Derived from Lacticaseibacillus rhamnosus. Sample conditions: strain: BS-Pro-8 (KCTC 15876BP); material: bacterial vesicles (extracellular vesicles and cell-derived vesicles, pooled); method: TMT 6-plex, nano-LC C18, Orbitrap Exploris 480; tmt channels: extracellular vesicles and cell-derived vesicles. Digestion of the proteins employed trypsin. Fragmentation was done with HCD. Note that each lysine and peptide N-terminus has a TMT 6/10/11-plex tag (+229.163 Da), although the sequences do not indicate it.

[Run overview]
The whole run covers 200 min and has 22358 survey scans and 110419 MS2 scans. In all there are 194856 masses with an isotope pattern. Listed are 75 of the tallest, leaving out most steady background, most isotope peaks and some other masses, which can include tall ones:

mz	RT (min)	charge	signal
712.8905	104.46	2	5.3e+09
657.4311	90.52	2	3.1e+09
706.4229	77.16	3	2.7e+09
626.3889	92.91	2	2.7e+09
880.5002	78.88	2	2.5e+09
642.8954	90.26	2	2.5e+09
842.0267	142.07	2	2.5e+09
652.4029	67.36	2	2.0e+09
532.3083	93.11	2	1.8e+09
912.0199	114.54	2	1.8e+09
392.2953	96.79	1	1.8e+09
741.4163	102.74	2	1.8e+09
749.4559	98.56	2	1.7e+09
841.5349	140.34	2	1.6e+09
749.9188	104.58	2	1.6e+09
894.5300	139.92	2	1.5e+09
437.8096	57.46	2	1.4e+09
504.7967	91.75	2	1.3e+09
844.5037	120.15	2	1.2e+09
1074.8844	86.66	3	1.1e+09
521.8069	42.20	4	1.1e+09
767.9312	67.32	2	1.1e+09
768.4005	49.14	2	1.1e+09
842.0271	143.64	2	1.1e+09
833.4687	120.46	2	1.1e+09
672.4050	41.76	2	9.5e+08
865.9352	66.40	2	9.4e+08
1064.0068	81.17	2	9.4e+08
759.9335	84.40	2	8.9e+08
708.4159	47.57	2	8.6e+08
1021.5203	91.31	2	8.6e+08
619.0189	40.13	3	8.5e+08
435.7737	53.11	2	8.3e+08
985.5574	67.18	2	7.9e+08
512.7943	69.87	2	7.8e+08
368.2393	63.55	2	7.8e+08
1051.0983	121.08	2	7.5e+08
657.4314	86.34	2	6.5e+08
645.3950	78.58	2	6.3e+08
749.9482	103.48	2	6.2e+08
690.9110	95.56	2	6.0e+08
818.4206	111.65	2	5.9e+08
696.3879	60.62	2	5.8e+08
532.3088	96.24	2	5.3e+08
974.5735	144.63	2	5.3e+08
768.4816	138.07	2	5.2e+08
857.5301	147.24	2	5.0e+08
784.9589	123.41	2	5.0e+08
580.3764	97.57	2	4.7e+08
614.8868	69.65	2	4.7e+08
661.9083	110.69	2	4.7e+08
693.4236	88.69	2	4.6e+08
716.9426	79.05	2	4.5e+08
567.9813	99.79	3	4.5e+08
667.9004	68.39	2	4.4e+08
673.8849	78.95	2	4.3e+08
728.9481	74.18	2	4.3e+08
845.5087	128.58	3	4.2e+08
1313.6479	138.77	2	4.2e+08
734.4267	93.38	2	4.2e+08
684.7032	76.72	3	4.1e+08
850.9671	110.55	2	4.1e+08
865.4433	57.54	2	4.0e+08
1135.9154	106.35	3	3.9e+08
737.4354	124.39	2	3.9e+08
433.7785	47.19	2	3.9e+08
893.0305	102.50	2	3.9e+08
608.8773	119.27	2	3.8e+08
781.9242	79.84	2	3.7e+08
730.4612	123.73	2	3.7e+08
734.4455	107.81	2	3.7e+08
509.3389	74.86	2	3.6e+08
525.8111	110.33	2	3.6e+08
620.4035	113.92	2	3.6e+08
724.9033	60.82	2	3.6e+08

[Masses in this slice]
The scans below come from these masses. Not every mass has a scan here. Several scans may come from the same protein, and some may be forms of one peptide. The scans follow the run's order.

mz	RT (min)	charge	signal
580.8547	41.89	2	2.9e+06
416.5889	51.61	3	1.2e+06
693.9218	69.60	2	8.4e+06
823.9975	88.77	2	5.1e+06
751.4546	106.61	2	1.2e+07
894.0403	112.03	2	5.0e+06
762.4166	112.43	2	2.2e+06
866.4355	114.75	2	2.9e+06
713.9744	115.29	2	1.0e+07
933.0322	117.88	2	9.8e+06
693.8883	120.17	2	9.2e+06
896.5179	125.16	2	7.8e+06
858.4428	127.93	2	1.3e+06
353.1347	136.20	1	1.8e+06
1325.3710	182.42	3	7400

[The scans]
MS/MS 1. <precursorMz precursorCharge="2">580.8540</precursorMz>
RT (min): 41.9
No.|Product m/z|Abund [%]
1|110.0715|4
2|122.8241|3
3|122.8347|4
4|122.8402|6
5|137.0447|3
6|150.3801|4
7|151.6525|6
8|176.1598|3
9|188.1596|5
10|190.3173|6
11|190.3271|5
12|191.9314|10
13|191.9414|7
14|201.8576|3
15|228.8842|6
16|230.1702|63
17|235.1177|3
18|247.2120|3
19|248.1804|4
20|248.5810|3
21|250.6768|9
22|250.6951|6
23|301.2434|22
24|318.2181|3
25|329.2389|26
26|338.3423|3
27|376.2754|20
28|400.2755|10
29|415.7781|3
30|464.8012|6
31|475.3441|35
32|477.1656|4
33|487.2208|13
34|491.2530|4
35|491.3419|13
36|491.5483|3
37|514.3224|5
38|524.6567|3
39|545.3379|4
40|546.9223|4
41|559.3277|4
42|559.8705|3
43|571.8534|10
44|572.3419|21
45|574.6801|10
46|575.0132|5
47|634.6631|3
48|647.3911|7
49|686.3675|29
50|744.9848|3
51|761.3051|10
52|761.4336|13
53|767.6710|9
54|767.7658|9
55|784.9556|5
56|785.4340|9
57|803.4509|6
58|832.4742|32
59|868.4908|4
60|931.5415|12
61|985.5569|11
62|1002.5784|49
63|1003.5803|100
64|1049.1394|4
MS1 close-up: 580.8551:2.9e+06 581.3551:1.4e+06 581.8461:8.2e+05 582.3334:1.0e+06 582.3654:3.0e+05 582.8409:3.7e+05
Match: VANGDVK (98%)
Fragment matches: intact tag (230.1702), a1 (301.2434), b1 (329.2389), y1 (376.2754), b2 (400.2755), y2 (475.3441), b3 (514.3224), parent-H2O^2 (571.8534), parent-NH3^2 (572.3419), y4 (647.3911), b5 (686.3675), y5 (761.4336), b6 (785.4340), y6 (832.4742)

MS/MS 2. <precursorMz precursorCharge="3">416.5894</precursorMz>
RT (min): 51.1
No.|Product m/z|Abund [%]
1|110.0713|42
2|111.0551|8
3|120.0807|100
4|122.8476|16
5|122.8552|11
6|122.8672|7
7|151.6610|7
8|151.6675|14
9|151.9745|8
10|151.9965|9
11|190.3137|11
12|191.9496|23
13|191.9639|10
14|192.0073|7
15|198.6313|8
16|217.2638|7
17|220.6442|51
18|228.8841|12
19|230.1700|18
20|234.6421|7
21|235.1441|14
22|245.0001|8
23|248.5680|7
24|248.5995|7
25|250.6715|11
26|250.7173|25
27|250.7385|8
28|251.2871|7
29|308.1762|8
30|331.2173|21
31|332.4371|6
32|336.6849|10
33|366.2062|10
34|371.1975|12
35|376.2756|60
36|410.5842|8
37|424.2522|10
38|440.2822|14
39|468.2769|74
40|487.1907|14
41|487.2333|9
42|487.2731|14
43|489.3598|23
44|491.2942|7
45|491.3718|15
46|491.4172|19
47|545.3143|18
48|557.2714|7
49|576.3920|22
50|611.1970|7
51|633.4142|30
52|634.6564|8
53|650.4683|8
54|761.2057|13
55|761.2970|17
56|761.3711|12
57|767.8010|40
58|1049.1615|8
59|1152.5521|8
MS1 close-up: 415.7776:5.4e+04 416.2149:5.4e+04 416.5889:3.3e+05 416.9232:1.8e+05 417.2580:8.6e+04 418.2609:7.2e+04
Match: THFGSIK (99%)
Fragment matches: imm H (110.0713), imm F (120.0807), intact tag (230.1700), b2^2 (234.6421), b3^2 (308.1762), b1 (331.2173), b4^2 (336.6849), b5-H2O^2 (371.1975), y1 (376.2756), parent-H2O^3 (410.5842), a2 (440.2822), b2 (468.2769), y2 (489.3598), y3 (576.3920), y4 (633.4142)

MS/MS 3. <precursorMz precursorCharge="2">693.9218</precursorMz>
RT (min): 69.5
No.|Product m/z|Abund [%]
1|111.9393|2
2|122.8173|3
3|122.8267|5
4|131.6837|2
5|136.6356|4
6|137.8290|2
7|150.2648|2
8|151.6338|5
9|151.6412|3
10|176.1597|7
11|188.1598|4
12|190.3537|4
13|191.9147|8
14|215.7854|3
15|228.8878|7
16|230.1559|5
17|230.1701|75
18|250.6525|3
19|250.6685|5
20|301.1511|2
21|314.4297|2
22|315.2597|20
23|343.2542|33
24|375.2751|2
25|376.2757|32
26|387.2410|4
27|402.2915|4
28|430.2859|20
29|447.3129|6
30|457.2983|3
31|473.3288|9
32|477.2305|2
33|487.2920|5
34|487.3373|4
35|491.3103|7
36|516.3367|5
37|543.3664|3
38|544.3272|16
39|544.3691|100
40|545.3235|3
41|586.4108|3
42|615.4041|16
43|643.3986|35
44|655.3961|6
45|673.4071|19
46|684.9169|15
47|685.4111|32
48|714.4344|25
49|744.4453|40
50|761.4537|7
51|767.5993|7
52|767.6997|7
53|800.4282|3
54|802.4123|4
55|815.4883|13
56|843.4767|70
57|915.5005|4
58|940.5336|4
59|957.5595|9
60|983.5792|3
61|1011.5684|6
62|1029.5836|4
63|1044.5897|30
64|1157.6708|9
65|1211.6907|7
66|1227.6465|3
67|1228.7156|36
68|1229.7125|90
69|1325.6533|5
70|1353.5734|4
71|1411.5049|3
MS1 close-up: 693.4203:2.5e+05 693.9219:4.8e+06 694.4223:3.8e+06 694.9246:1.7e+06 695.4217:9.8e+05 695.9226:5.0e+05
Match: LSNVAEPAK (99%)
Fragment matches: intact tag (230.1701), int. SNV (301.1511), a1 (315.2597), b1 (343.2542), y1 (376.2757), a2 (402.2915), b2 (430.2859), y2 (447.3129), a3 (516.3367), b3 (544.3272), y3 (544.3691), a4 (615.4041), b4 (643.3986), y4-H2O (655.3961), y4 (673.4071), parent-H2O^2 (684.9169), parent-NH3^2 (685.4111), b5 (714.4344), y5 (744.4453), b6 (843.4767), b7 (940.5336), y7 (957.5595), b8 (1011.5684), y8 (1044.5897)

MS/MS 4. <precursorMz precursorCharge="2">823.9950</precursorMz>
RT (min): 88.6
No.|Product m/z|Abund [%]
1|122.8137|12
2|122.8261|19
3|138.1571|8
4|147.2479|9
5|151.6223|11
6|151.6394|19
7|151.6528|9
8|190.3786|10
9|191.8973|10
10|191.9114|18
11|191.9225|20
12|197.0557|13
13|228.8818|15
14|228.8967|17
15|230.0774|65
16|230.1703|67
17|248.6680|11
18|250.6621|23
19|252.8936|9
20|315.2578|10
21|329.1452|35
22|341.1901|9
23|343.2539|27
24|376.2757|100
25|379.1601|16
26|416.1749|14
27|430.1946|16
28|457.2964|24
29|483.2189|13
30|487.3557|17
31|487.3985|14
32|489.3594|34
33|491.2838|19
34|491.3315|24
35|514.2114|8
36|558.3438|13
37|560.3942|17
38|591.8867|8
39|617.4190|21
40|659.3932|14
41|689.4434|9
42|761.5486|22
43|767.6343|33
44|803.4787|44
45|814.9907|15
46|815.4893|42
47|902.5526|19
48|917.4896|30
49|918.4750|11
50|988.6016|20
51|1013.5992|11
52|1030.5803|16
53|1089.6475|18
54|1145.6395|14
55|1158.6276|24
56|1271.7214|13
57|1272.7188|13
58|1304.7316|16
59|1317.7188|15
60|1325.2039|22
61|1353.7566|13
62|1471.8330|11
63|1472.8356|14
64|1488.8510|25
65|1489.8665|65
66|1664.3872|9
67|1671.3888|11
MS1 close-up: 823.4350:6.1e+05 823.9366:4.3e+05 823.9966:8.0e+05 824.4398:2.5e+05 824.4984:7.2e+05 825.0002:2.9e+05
Match: LNTTSGNIQLK (99%)
Fragment matches: intact tag (230.1703), a1 (315.2578), b1 (343.2539), y1 (376.2757), b2 (457.2964), y2 (489.3594), b3 (558.3438), y3 (617.4190), b4 (659.3932), parent-H2O^2 (814.9907), parent-NH3^2 (815.4893), b7 (917.4896), y7 (988.6016), b8 (1030.5803), y8 (1089.6475), b9 (1158.6276), b10 (1271.7214), b10 13C (1272.7188), y10 (1304.7316)

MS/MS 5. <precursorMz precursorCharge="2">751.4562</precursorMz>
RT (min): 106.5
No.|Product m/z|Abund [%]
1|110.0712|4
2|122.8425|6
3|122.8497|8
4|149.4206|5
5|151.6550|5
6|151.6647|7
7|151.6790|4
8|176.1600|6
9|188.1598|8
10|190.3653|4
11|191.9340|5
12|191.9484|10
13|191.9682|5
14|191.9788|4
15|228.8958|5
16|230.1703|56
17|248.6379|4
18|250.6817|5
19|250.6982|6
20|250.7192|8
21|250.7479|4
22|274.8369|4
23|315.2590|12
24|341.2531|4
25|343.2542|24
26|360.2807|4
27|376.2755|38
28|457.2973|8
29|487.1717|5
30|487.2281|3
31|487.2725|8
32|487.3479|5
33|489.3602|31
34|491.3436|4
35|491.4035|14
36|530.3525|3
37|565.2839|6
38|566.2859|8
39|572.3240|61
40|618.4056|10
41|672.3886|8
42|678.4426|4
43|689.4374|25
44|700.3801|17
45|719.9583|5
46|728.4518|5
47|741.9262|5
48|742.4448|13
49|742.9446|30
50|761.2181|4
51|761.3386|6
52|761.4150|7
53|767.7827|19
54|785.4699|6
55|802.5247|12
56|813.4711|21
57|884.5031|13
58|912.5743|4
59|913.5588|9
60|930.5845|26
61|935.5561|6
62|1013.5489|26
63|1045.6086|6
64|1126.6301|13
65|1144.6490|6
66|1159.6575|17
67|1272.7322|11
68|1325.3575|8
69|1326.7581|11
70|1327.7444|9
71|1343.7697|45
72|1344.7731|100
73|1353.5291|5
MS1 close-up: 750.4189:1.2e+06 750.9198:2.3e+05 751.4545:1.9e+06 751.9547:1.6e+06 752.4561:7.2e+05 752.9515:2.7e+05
Match: LNDQLAELK (99%)
Fragment matches: intact tag (230.1703), a1 (315.2590), b1 (343.2542), y1 (376.2755), b2 (457.2973), y2 (489.3602), b3 (572.3240), y3 (618.4056), a4 (672.3886), y4 (689.4374), b4 (700.3801), parent-H2O^2 (742.4448), parent-NH3^2 (742.9446), a5 (785.4699), y5 (802.5247), b5 (813.4711), b6 (884.5031), y6-H2O (912.5743), y6-NH3 (913.5588), y6 (930.5845), b7 (1013.5489), y7 (1045.6086), b8 (1126.6301), y8 (1159.6575)

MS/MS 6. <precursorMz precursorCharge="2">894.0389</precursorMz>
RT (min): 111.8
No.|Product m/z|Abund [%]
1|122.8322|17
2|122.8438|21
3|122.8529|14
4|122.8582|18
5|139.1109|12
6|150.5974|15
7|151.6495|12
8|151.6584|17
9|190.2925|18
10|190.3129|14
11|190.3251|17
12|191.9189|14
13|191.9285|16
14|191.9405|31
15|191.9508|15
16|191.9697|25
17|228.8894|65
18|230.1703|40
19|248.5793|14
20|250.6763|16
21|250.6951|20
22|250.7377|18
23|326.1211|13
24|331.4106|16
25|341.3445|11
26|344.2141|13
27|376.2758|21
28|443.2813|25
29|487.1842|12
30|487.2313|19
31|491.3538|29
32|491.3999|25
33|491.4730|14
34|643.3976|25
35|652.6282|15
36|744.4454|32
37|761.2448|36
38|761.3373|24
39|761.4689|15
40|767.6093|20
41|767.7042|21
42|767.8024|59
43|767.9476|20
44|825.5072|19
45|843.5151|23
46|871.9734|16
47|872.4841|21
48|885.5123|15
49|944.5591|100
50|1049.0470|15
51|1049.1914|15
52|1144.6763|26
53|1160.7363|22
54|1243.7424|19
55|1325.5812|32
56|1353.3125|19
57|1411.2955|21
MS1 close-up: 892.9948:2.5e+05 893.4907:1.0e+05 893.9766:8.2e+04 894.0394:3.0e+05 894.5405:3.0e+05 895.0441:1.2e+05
Match: NVTVTVPGLATEK (99%)
Fragment matches: intact tag (230.1703), b1 (344.2141), y1 (376.2758), b2 (443.2813), b4 (643.3976), b5 (744.4454), b6-H2O (825.5072), b6 (843.5151), y7 (944.5591), y9 (1144.6763), y10 (1243.7424)

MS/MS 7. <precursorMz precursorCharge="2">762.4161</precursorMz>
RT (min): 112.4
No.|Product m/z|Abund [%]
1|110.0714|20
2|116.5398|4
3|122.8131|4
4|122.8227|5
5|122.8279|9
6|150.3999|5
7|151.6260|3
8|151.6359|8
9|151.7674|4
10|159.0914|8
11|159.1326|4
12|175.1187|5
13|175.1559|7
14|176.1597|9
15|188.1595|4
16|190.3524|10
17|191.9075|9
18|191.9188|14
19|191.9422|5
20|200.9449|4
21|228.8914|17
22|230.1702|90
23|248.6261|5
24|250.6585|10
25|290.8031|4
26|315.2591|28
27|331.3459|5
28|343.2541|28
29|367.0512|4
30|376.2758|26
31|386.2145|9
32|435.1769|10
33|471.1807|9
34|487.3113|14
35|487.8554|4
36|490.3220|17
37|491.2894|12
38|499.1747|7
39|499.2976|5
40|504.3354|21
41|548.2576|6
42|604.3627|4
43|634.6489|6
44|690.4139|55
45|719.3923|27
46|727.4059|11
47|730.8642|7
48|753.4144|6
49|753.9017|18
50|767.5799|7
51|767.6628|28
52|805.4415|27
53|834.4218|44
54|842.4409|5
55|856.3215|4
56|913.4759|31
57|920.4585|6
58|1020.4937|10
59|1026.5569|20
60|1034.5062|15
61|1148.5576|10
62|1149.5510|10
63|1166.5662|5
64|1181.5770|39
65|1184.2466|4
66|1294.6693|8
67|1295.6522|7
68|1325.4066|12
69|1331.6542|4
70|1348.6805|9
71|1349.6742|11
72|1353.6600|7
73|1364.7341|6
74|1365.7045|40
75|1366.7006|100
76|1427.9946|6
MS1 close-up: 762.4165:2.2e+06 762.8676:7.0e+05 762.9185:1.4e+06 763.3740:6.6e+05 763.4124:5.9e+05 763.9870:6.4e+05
Match: IFNDDWQK (99%)
Fragment matches: imm W (159.0914), intact tag (230.1702), a1 (315.2591), b1 (343.2541), y1 (376.2758), y2-NH3 (487.3113), b2 (490.3220), y2 (504.3354), b3 (604.3627), y3 (690.4139), b4 (719.3923), parent-H2O^2 (753.4144), parent-NH3^2 (753.9017), y4 (805.4415), b5 (834.4218), y5 (920.4585), b6 (1020.4937), y6 (1034.5062), b7 (1148.5576), b7 13C (1149.5510), y7 (1181.5770)

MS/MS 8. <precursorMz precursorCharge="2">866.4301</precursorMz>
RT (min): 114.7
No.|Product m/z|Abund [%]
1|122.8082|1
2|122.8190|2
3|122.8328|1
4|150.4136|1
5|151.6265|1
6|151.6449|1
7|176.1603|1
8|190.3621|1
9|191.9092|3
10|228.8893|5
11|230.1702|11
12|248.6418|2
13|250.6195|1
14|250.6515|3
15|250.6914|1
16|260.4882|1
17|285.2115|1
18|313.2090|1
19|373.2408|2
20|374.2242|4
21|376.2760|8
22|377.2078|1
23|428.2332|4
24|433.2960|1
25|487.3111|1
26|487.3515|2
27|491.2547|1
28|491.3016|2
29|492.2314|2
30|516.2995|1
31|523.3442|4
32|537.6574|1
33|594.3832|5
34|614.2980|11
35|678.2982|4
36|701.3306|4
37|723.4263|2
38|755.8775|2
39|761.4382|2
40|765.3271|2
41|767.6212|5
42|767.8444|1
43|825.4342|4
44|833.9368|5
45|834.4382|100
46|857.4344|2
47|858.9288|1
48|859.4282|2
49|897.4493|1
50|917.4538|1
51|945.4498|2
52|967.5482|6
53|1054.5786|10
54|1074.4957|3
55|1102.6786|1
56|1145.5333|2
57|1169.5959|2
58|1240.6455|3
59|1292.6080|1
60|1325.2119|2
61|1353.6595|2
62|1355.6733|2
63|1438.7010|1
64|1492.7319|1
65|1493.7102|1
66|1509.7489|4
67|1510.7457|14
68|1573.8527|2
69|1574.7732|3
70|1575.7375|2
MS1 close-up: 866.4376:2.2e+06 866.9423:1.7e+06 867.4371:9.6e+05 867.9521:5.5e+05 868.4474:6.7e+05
Match: M[+15.9949]DADSPFEAFK (90%)
Fragment matches: intact tag (230.1702), y1 (376.2760), b1 (377.2078), b2-CH4SO (428.2332), b2 (492.2314), y2 (523.3442), y3 (594.3832), b4-CH4SO (614.2980), b4 (678.2982), b5-CH4SO (701.3306), y4 (723.4263), b5 (765.3271), parent-CH4SO^2 (834.4382), parent-H2O^2 (857.4344), b7-CH4SO (945.4498), y6 (967.5482), y7 (1054.5786), b8-CH4SO (1074.4957), b9-CH4SO (1145.5333), y8 (1169.5959), y9 (1240.6455), b10-CH4SO (1292.6080), y10 (1355.6733)

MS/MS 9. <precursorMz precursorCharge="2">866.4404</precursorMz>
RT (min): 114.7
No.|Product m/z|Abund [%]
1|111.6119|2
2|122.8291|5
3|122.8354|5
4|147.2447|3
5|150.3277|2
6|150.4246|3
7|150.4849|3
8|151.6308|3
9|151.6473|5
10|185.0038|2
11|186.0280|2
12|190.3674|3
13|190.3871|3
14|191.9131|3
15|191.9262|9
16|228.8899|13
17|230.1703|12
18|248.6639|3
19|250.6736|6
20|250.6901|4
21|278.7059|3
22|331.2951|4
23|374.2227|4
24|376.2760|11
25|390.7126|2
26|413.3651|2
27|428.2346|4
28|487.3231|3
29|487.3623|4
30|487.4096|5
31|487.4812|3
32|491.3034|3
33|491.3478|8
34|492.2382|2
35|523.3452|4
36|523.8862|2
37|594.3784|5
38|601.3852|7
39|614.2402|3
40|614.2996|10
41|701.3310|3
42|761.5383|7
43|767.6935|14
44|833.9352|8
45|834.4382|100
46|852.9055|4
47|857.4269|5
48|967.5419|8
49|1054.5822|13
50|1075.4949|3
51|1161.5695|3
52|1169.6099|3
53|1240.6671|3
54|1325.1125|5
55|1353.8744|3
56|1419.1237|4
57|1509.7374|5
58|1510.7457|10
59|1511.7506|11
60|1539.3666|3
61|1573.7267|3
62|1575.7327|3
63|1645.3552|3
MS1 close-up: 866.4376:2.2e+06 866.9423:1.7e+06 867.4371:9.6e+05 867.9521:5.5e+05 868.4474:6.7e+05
Same precursor as scan 8 and at about the same time. The peaks in common include scan 8's b2, y1, y2, y3, y6, y7 and y8.
Match: M[+15.9949]DADSPFEAFK (90%)
Fragment matches: intact tag (230.1703), y1 (376.2760), b2-CH4SO (428.2346), b2 (492.2382), y2 (523.3452), y3 (594.3784), b4-CH4SO (614.2996), b5-CH4SO (701.3310), parent-CH4SO^2 (834.4382), parent-H2O^2 (857.4269), y6 (967.5419), y7 (1054.5822), y8 (1169.6099)

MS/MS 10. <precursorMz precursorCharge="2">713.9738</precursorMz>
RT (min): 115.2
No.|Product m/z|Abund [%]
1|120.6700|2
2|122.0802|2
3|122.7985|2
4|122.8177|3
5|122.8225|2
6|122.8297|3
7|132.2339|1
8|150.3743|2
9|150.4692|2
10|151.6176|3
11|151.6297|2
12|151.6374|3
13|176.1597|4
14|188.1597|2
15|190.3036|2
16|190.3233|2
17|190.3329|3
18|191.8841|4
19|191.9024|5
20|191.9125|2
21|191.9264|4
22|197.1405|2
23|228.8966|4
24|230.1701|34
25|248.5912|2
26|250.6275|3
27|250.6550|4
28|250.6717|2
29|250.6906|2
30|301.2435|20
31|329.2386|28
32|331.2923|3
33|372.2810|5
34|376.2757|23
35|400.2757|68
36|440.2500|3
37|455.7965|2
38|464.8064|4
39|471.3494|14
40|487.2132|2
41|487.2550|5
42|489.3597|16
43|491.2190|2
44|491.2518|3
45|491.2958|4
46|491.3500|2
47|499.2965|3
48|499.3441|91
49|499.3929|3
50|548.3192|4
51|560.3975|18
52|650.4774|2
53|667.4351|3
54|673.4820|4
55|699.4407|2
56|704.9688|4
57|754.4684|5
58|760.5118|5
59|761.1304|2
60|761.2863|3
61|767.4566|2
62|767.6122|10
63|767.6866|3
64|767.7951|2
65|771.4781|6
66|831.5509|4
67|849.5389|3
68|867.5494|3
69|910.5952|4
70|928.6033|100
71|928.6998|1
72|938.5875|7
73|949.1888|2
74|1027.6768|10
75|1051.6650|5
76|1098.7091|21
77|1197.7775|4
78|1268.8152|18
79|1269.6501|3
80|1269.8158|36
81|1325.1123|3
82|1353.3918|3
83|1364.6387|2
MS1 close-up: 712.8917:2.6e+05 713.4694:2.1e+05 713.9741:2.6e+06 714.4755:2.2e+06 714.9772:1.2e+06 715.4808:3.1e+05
Match: VAVPASIALK (99%)
Fragment matches: intact tag (230.1701), a1 (301.2435), b1 (329.2386), a2 (372.2810), y1 (376.2757), b2 (400.2757), int. PASIA (440.2500), y7-H2O^2 (455.7965), y7^2 (464.8064), a3 (471.3494), y2 (489.3597), b3 (499.3441), y3 (560.3975), b5 (667.4351), y4 (673.4820), parent-H2O^2 (704.9688), b6 (754.4684), y5 (760.5118), y6 (831.5509), b7-H2O (849.5389), b7 (867.5494), y7-H2O (910.5952), y7 (928.6033), b8 (938.5875), y8 (1027.6768), b9 (1051.6650), y9 (1098.7091)

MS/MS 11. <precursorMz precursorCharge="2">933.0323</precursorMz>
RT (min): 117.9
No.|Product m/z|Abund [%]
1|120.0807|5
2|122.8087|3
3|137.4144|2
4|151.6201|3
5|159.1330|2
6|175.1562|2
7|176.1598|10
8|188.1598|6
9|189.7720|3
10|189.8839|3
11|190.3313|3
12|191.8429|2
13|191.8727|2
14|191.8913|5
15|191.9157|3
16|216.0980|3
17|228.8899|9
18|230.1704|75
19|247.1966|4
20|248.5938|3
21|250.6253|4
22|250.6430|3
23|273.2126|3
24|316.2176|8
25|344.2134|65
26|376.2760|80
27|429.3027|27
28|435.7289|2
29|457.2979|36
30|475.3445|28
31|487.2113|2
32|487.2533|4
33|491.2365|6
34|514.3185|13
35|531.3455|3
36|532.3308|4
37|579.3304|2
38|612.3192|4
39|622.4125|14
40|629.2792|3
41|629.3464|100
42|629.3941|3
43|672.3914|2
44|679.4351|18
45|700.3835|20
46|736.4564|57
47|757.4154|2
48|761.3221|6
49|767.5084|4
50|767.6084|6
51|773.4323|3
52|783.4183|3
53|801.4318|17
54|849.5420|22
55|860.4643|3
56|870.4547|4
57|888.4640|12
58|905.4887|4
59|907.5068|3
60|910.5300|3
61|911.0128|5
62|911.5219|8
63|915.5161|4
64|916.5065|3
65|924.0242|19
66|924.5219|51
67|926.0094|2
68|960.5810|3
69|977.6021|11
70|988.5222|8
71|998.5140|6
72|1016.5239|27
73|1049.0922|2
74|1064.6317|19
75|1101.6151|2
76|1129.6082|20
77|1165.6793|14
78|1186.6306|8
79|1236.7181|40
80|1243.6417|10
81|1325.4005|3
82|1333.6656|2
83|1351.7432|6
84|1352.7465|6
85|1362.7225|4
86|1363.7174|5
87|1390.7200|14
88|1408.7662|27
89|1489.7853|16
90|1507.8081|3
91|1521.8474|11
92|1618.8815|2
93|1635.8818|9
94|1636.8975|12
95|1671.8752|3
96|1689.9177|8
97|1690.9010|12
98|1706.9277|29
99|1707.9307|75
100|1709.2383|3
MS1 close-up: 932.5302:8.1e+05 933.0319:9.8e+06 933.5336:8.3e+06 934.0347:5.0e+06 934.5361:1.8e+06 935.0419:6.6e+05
Match: NIGDATSQLGGFVK (99%)
Fragment matches: imm F (120.0807), int. SQ (216.0980), intact tag (230.1704), a1 (316.2176), b1 (344.2134), y1 (376.2760), a2 (429.3027), b2 (457.2979), y2 (475.3445), b3 (514.3185), b4-NH3 (612.3192), y3 (622.4125), b4 (629.3464), a5 (672.3914), y4 (679.4351), b5 (700.3835), y5 (736.4564), a6 (773.4323), b6-H2O (783.4183), b6 (801.4318), y6 (849.5420), a7 (860.4643), b7-H2O (870.4547), b7 (888.4640), parent-H2O^2 (924.0242), parent-NH3^2 (924.5219), y7-NH3 (960.5810), y7 (977.6021), a8 (988.5222), b8-H2O (998.5140), b8 (1016.5239), y8 (1064.6317), a9 (1101.6151), b9 (1129.6082), y9 (1165.6793), b10 (1186.6306), y10 (1236.7181), b11 (1243.6417), y11 (1351.7432), y11 13C (1352.7465), a12 (1362.7225), a12 13C (1363.7174), b12 (1390.7200), y12 (1408.7662), b13 (1489.7853), y13 (1521.8474)

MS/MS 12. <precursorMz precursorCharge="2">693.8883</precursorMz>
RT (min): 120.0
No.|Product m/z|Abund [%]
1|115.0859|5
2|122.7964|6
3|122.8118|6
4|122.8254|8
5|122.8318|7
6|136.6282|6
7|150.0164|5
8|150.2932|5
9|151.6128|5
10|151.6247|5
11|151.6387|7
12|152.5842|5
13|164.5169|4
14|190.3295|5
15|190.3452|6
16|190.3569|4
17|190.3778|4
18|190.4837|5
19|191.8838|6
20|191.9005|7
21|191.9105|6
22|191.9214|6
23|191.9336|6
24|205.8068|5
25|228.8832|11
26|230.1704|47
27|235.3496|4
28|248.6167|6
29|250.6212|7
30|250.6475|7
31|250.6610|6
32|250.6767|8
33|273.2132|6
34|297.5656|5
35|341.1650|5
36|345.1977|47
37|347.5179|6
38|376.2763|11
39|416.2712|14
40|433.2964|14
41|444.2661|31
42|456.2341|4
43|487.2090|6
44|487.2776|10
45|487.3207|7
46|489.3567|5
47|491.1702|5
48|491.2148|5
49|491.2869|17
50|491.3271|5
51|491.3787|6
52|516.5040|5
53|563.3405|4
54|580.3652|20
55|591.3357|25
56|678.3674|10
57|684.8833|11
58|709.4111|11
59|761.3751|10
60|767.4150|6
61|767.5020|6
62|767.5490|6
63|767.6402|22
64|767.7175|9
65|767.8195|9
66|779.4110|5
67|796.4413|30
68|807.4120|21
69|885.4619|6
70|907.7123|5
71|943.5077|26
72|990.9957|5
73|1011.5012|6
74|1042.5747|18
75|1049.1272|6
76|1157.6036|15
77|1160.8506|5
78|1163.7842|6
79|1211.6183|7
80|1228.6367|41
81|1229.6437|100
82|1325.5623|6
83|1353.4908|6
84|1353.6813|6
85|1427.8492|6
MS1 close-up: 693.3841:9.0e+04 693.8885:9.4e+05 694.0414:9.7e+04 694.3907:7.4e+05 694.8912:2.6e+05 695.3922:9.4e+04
Match: DVFSEFGK (99%)
Fragment matches: intact tag (230.1704), b1 (345.1977), y1 (376.2763), a2 (416.2712), y2 (433.2964), b2 (444.2661), a3 (563.3405), y3 (580.3652), b3 (591.3357), b4 (678.3674), parent-H2O^2 (684.8833), y4 (709.4111), y5-NH3 (779.4110), y5 (796.4413), b5 (807.4120), y6 (943.5077), b7 (1011.5012), y7 (1042.5747)

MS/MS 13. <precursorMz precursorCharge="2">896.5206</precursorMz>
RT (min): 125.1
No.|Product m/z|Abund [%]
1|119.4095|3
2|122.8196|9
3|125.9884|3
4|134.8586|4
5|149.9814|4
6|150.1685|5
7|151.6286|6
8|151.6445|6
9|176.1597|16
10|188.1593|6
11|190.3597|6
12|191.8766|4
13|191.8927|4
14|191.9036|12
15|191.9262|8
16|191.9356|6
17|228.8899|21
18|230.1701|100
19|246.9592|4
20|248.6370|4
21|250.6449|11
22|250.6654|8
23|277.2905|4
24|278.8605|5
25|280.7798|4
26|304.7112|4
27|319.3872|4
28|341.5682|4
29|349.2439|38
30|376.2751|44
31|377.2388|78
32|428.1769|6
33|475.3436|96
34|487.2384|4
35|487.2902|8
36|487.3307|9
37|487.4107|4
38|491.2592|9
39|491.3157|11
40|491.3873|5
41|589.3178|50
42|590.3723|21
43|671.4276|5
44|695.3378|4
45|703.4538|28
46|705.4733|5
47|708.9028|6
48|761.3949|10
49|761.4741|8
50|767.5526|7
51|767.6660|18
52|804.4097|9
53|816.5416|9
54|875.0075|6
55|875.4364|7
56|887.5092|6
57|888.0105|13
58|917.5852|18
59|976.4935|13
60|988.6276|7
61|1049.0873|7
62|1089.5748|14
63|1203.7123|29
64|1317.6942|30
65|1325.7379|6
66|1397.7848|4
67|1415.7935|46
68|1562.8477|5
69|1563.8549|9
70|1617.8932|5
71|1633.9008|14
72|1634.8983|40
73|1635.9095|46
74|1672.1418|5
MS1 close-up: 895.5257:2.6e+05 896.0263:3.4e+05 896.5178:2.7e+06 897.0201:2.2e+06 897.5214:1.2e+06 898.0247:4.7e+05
Match: FPDSQATILDVK (99%)
Fragment matches: intact tag (230.1701), a1 (349.2439), y1 (376.2751), b1 (377.2388), int. PDSQ (428.1769), y2 (475.3436), b3 (589.3178), y3 (590.3723), y4 (703.4538), b5 (804.4097), y5 (816.5416), parent-H2O^2 (887.5092), parent-NH3^2 (888.0105), y6 (917.5852), b7 (976.4935), y7 (988.6276), b8 (1089.5748), y9 (1203.7123), b10 (1317.6942), y11-H2O (1397.7848), y11 (1415.7935)

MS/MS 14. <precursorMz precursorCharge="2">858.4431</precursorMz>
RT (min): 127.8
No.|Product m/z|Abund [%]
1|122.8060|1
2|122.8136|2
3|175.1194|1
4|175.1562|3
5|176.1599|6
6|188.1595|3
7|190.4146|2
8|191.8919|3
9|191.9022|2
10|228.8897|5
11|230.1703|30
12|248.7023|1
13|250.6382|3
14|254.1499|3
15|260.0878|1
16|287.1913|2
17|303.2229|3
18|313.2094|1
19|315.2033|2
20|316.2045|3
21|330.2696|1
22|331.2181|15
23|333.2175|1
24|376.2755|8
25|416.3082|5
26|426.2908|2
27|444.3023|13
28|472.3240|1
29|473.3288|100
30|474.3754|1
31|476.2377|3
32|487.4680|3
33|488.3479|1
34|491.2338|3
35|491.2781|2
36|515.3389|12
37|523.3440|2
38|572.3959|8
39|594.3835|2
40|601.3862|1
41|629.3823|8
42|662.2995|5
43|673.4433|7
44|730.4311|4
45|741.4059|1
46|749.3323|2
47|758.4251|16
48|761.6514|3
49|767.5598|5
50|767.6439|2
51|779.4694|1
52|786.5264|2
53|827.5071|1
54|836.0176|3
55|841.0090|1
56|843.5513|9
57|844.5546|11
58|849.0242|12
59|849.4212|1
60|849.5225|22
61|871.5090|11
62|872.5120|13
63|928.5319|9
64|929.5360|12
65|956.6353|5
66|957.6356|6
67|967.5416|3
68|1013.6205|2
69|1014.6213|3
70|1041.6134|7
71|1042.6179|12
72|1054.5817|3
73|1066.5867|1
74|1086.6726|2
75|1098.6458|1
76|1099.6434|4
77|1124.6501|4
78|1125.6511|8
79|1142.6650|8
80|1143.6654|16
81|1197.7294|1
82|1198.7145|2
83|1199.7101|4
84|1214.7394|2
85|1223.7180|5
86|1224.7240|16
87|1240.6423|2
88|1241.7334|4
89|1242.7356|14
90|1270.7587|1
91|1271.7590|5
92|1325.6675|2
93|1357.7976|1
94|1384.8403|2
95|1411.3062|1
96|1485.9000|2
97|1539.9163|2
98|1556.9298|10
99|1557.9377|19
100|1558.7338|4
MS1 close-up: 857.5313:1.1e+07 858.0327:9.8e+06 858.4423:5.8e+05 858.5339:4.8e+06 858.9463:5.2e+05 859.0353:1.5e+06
Compared with scan 8, this peptide measures about 15.97 Da lighter. The peaks in common include that scan's y1, y2, y3, y6, y7 and y9.
Match: MDADSPFEAFK (90%)
Fragment matches: intact tag (230.1703), a1 (333.2175), y1 (376.2755), b2 (476.2377), y2 (523.3440), y3 (594.3835), b4 (662.2995), b5 (749.3323), y6 (967.5416), y7 (1054.5817), y9 (1240.6423)
Probable second peptide in the scan: TLANELGLTVPK/2 at m/z 857.53, with b2 (444.3023), y2 (473.3288), b3 (515.3389), y3 (572.3959), b4 (629.3823), y4 (673.4433), b5 (758.4251), y5 (786.5264), y6 (843.5513), b6 (871.5090), b7 (928.5319), y7 (956.6353), b8 (1041.6134), b9 (1142.6650), b10 (1241.7334), y10 (1270.7587)

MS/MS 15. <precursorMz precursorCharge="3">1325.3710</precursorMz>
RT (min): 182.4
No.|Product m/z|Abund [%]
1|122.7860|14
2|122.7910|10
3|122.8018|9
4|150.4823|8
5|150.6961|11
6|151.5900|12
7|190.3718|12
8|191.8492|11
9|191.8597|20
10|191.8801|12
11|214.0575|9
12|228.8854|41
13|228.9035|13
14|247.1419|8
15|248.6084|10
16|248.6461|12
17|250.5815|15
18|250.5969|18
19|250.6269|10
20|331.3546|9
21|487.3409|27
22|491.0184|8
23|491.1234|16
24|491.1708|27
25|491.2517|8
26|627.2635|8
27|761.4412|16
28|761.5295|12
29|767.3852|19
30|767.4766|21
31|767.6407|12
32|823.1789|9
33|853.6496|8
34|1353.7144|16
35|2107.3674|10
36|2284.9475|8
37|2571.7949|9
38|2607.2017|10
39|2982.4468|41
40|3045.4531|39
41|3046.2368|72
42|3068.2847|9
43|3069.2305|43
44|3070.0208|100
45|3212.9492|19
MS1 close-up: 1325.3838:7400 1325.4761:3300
Match: no reliable match

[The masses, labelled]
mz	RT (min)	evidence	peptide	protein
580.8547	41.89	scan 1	VANGDVK	liaX
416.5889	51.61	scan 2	THFGSIK	liaX
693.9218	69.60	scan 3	LSNVAEPAK	liaX
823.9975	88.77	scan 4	LNTTSGNIQLK	liaX
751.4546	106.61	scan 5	LNDQLAELK	liaX
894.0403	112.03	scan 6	NVTVTVPGLATEK	liaX
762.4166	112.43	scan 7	IFNDDWQK	liaX
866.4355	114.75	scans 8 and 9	M[+15.9949]DADSPFEAFK	liaX
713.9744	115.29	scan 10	VAVPASIALK	liaX
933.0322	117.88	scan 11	NIGDATSQLGGFVK	liaX
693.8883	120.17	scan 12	DVFSEFGK	liaX
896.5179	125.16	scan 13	FPDSQATILDVK	liaX
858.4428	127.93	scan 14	MDADSPFEAFK	liaX
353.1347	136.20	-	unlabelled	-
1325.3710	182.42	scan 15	unlabelled	-

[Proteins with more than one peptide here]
- Scans 1, 2, 3, 4, 5, 6, 7, 8, 9, 10, 11, 12, 13 and 14: 12 peptides of Daptomycin-sensing surface protein LiaX (liaX, A0A7Y7QER9). These scans cover residues 138-146, 175-182, 186-207, 221-233, 240-258, 279-289, 432-441, 446-452, 455-463 and 482-492 of its 496 residues.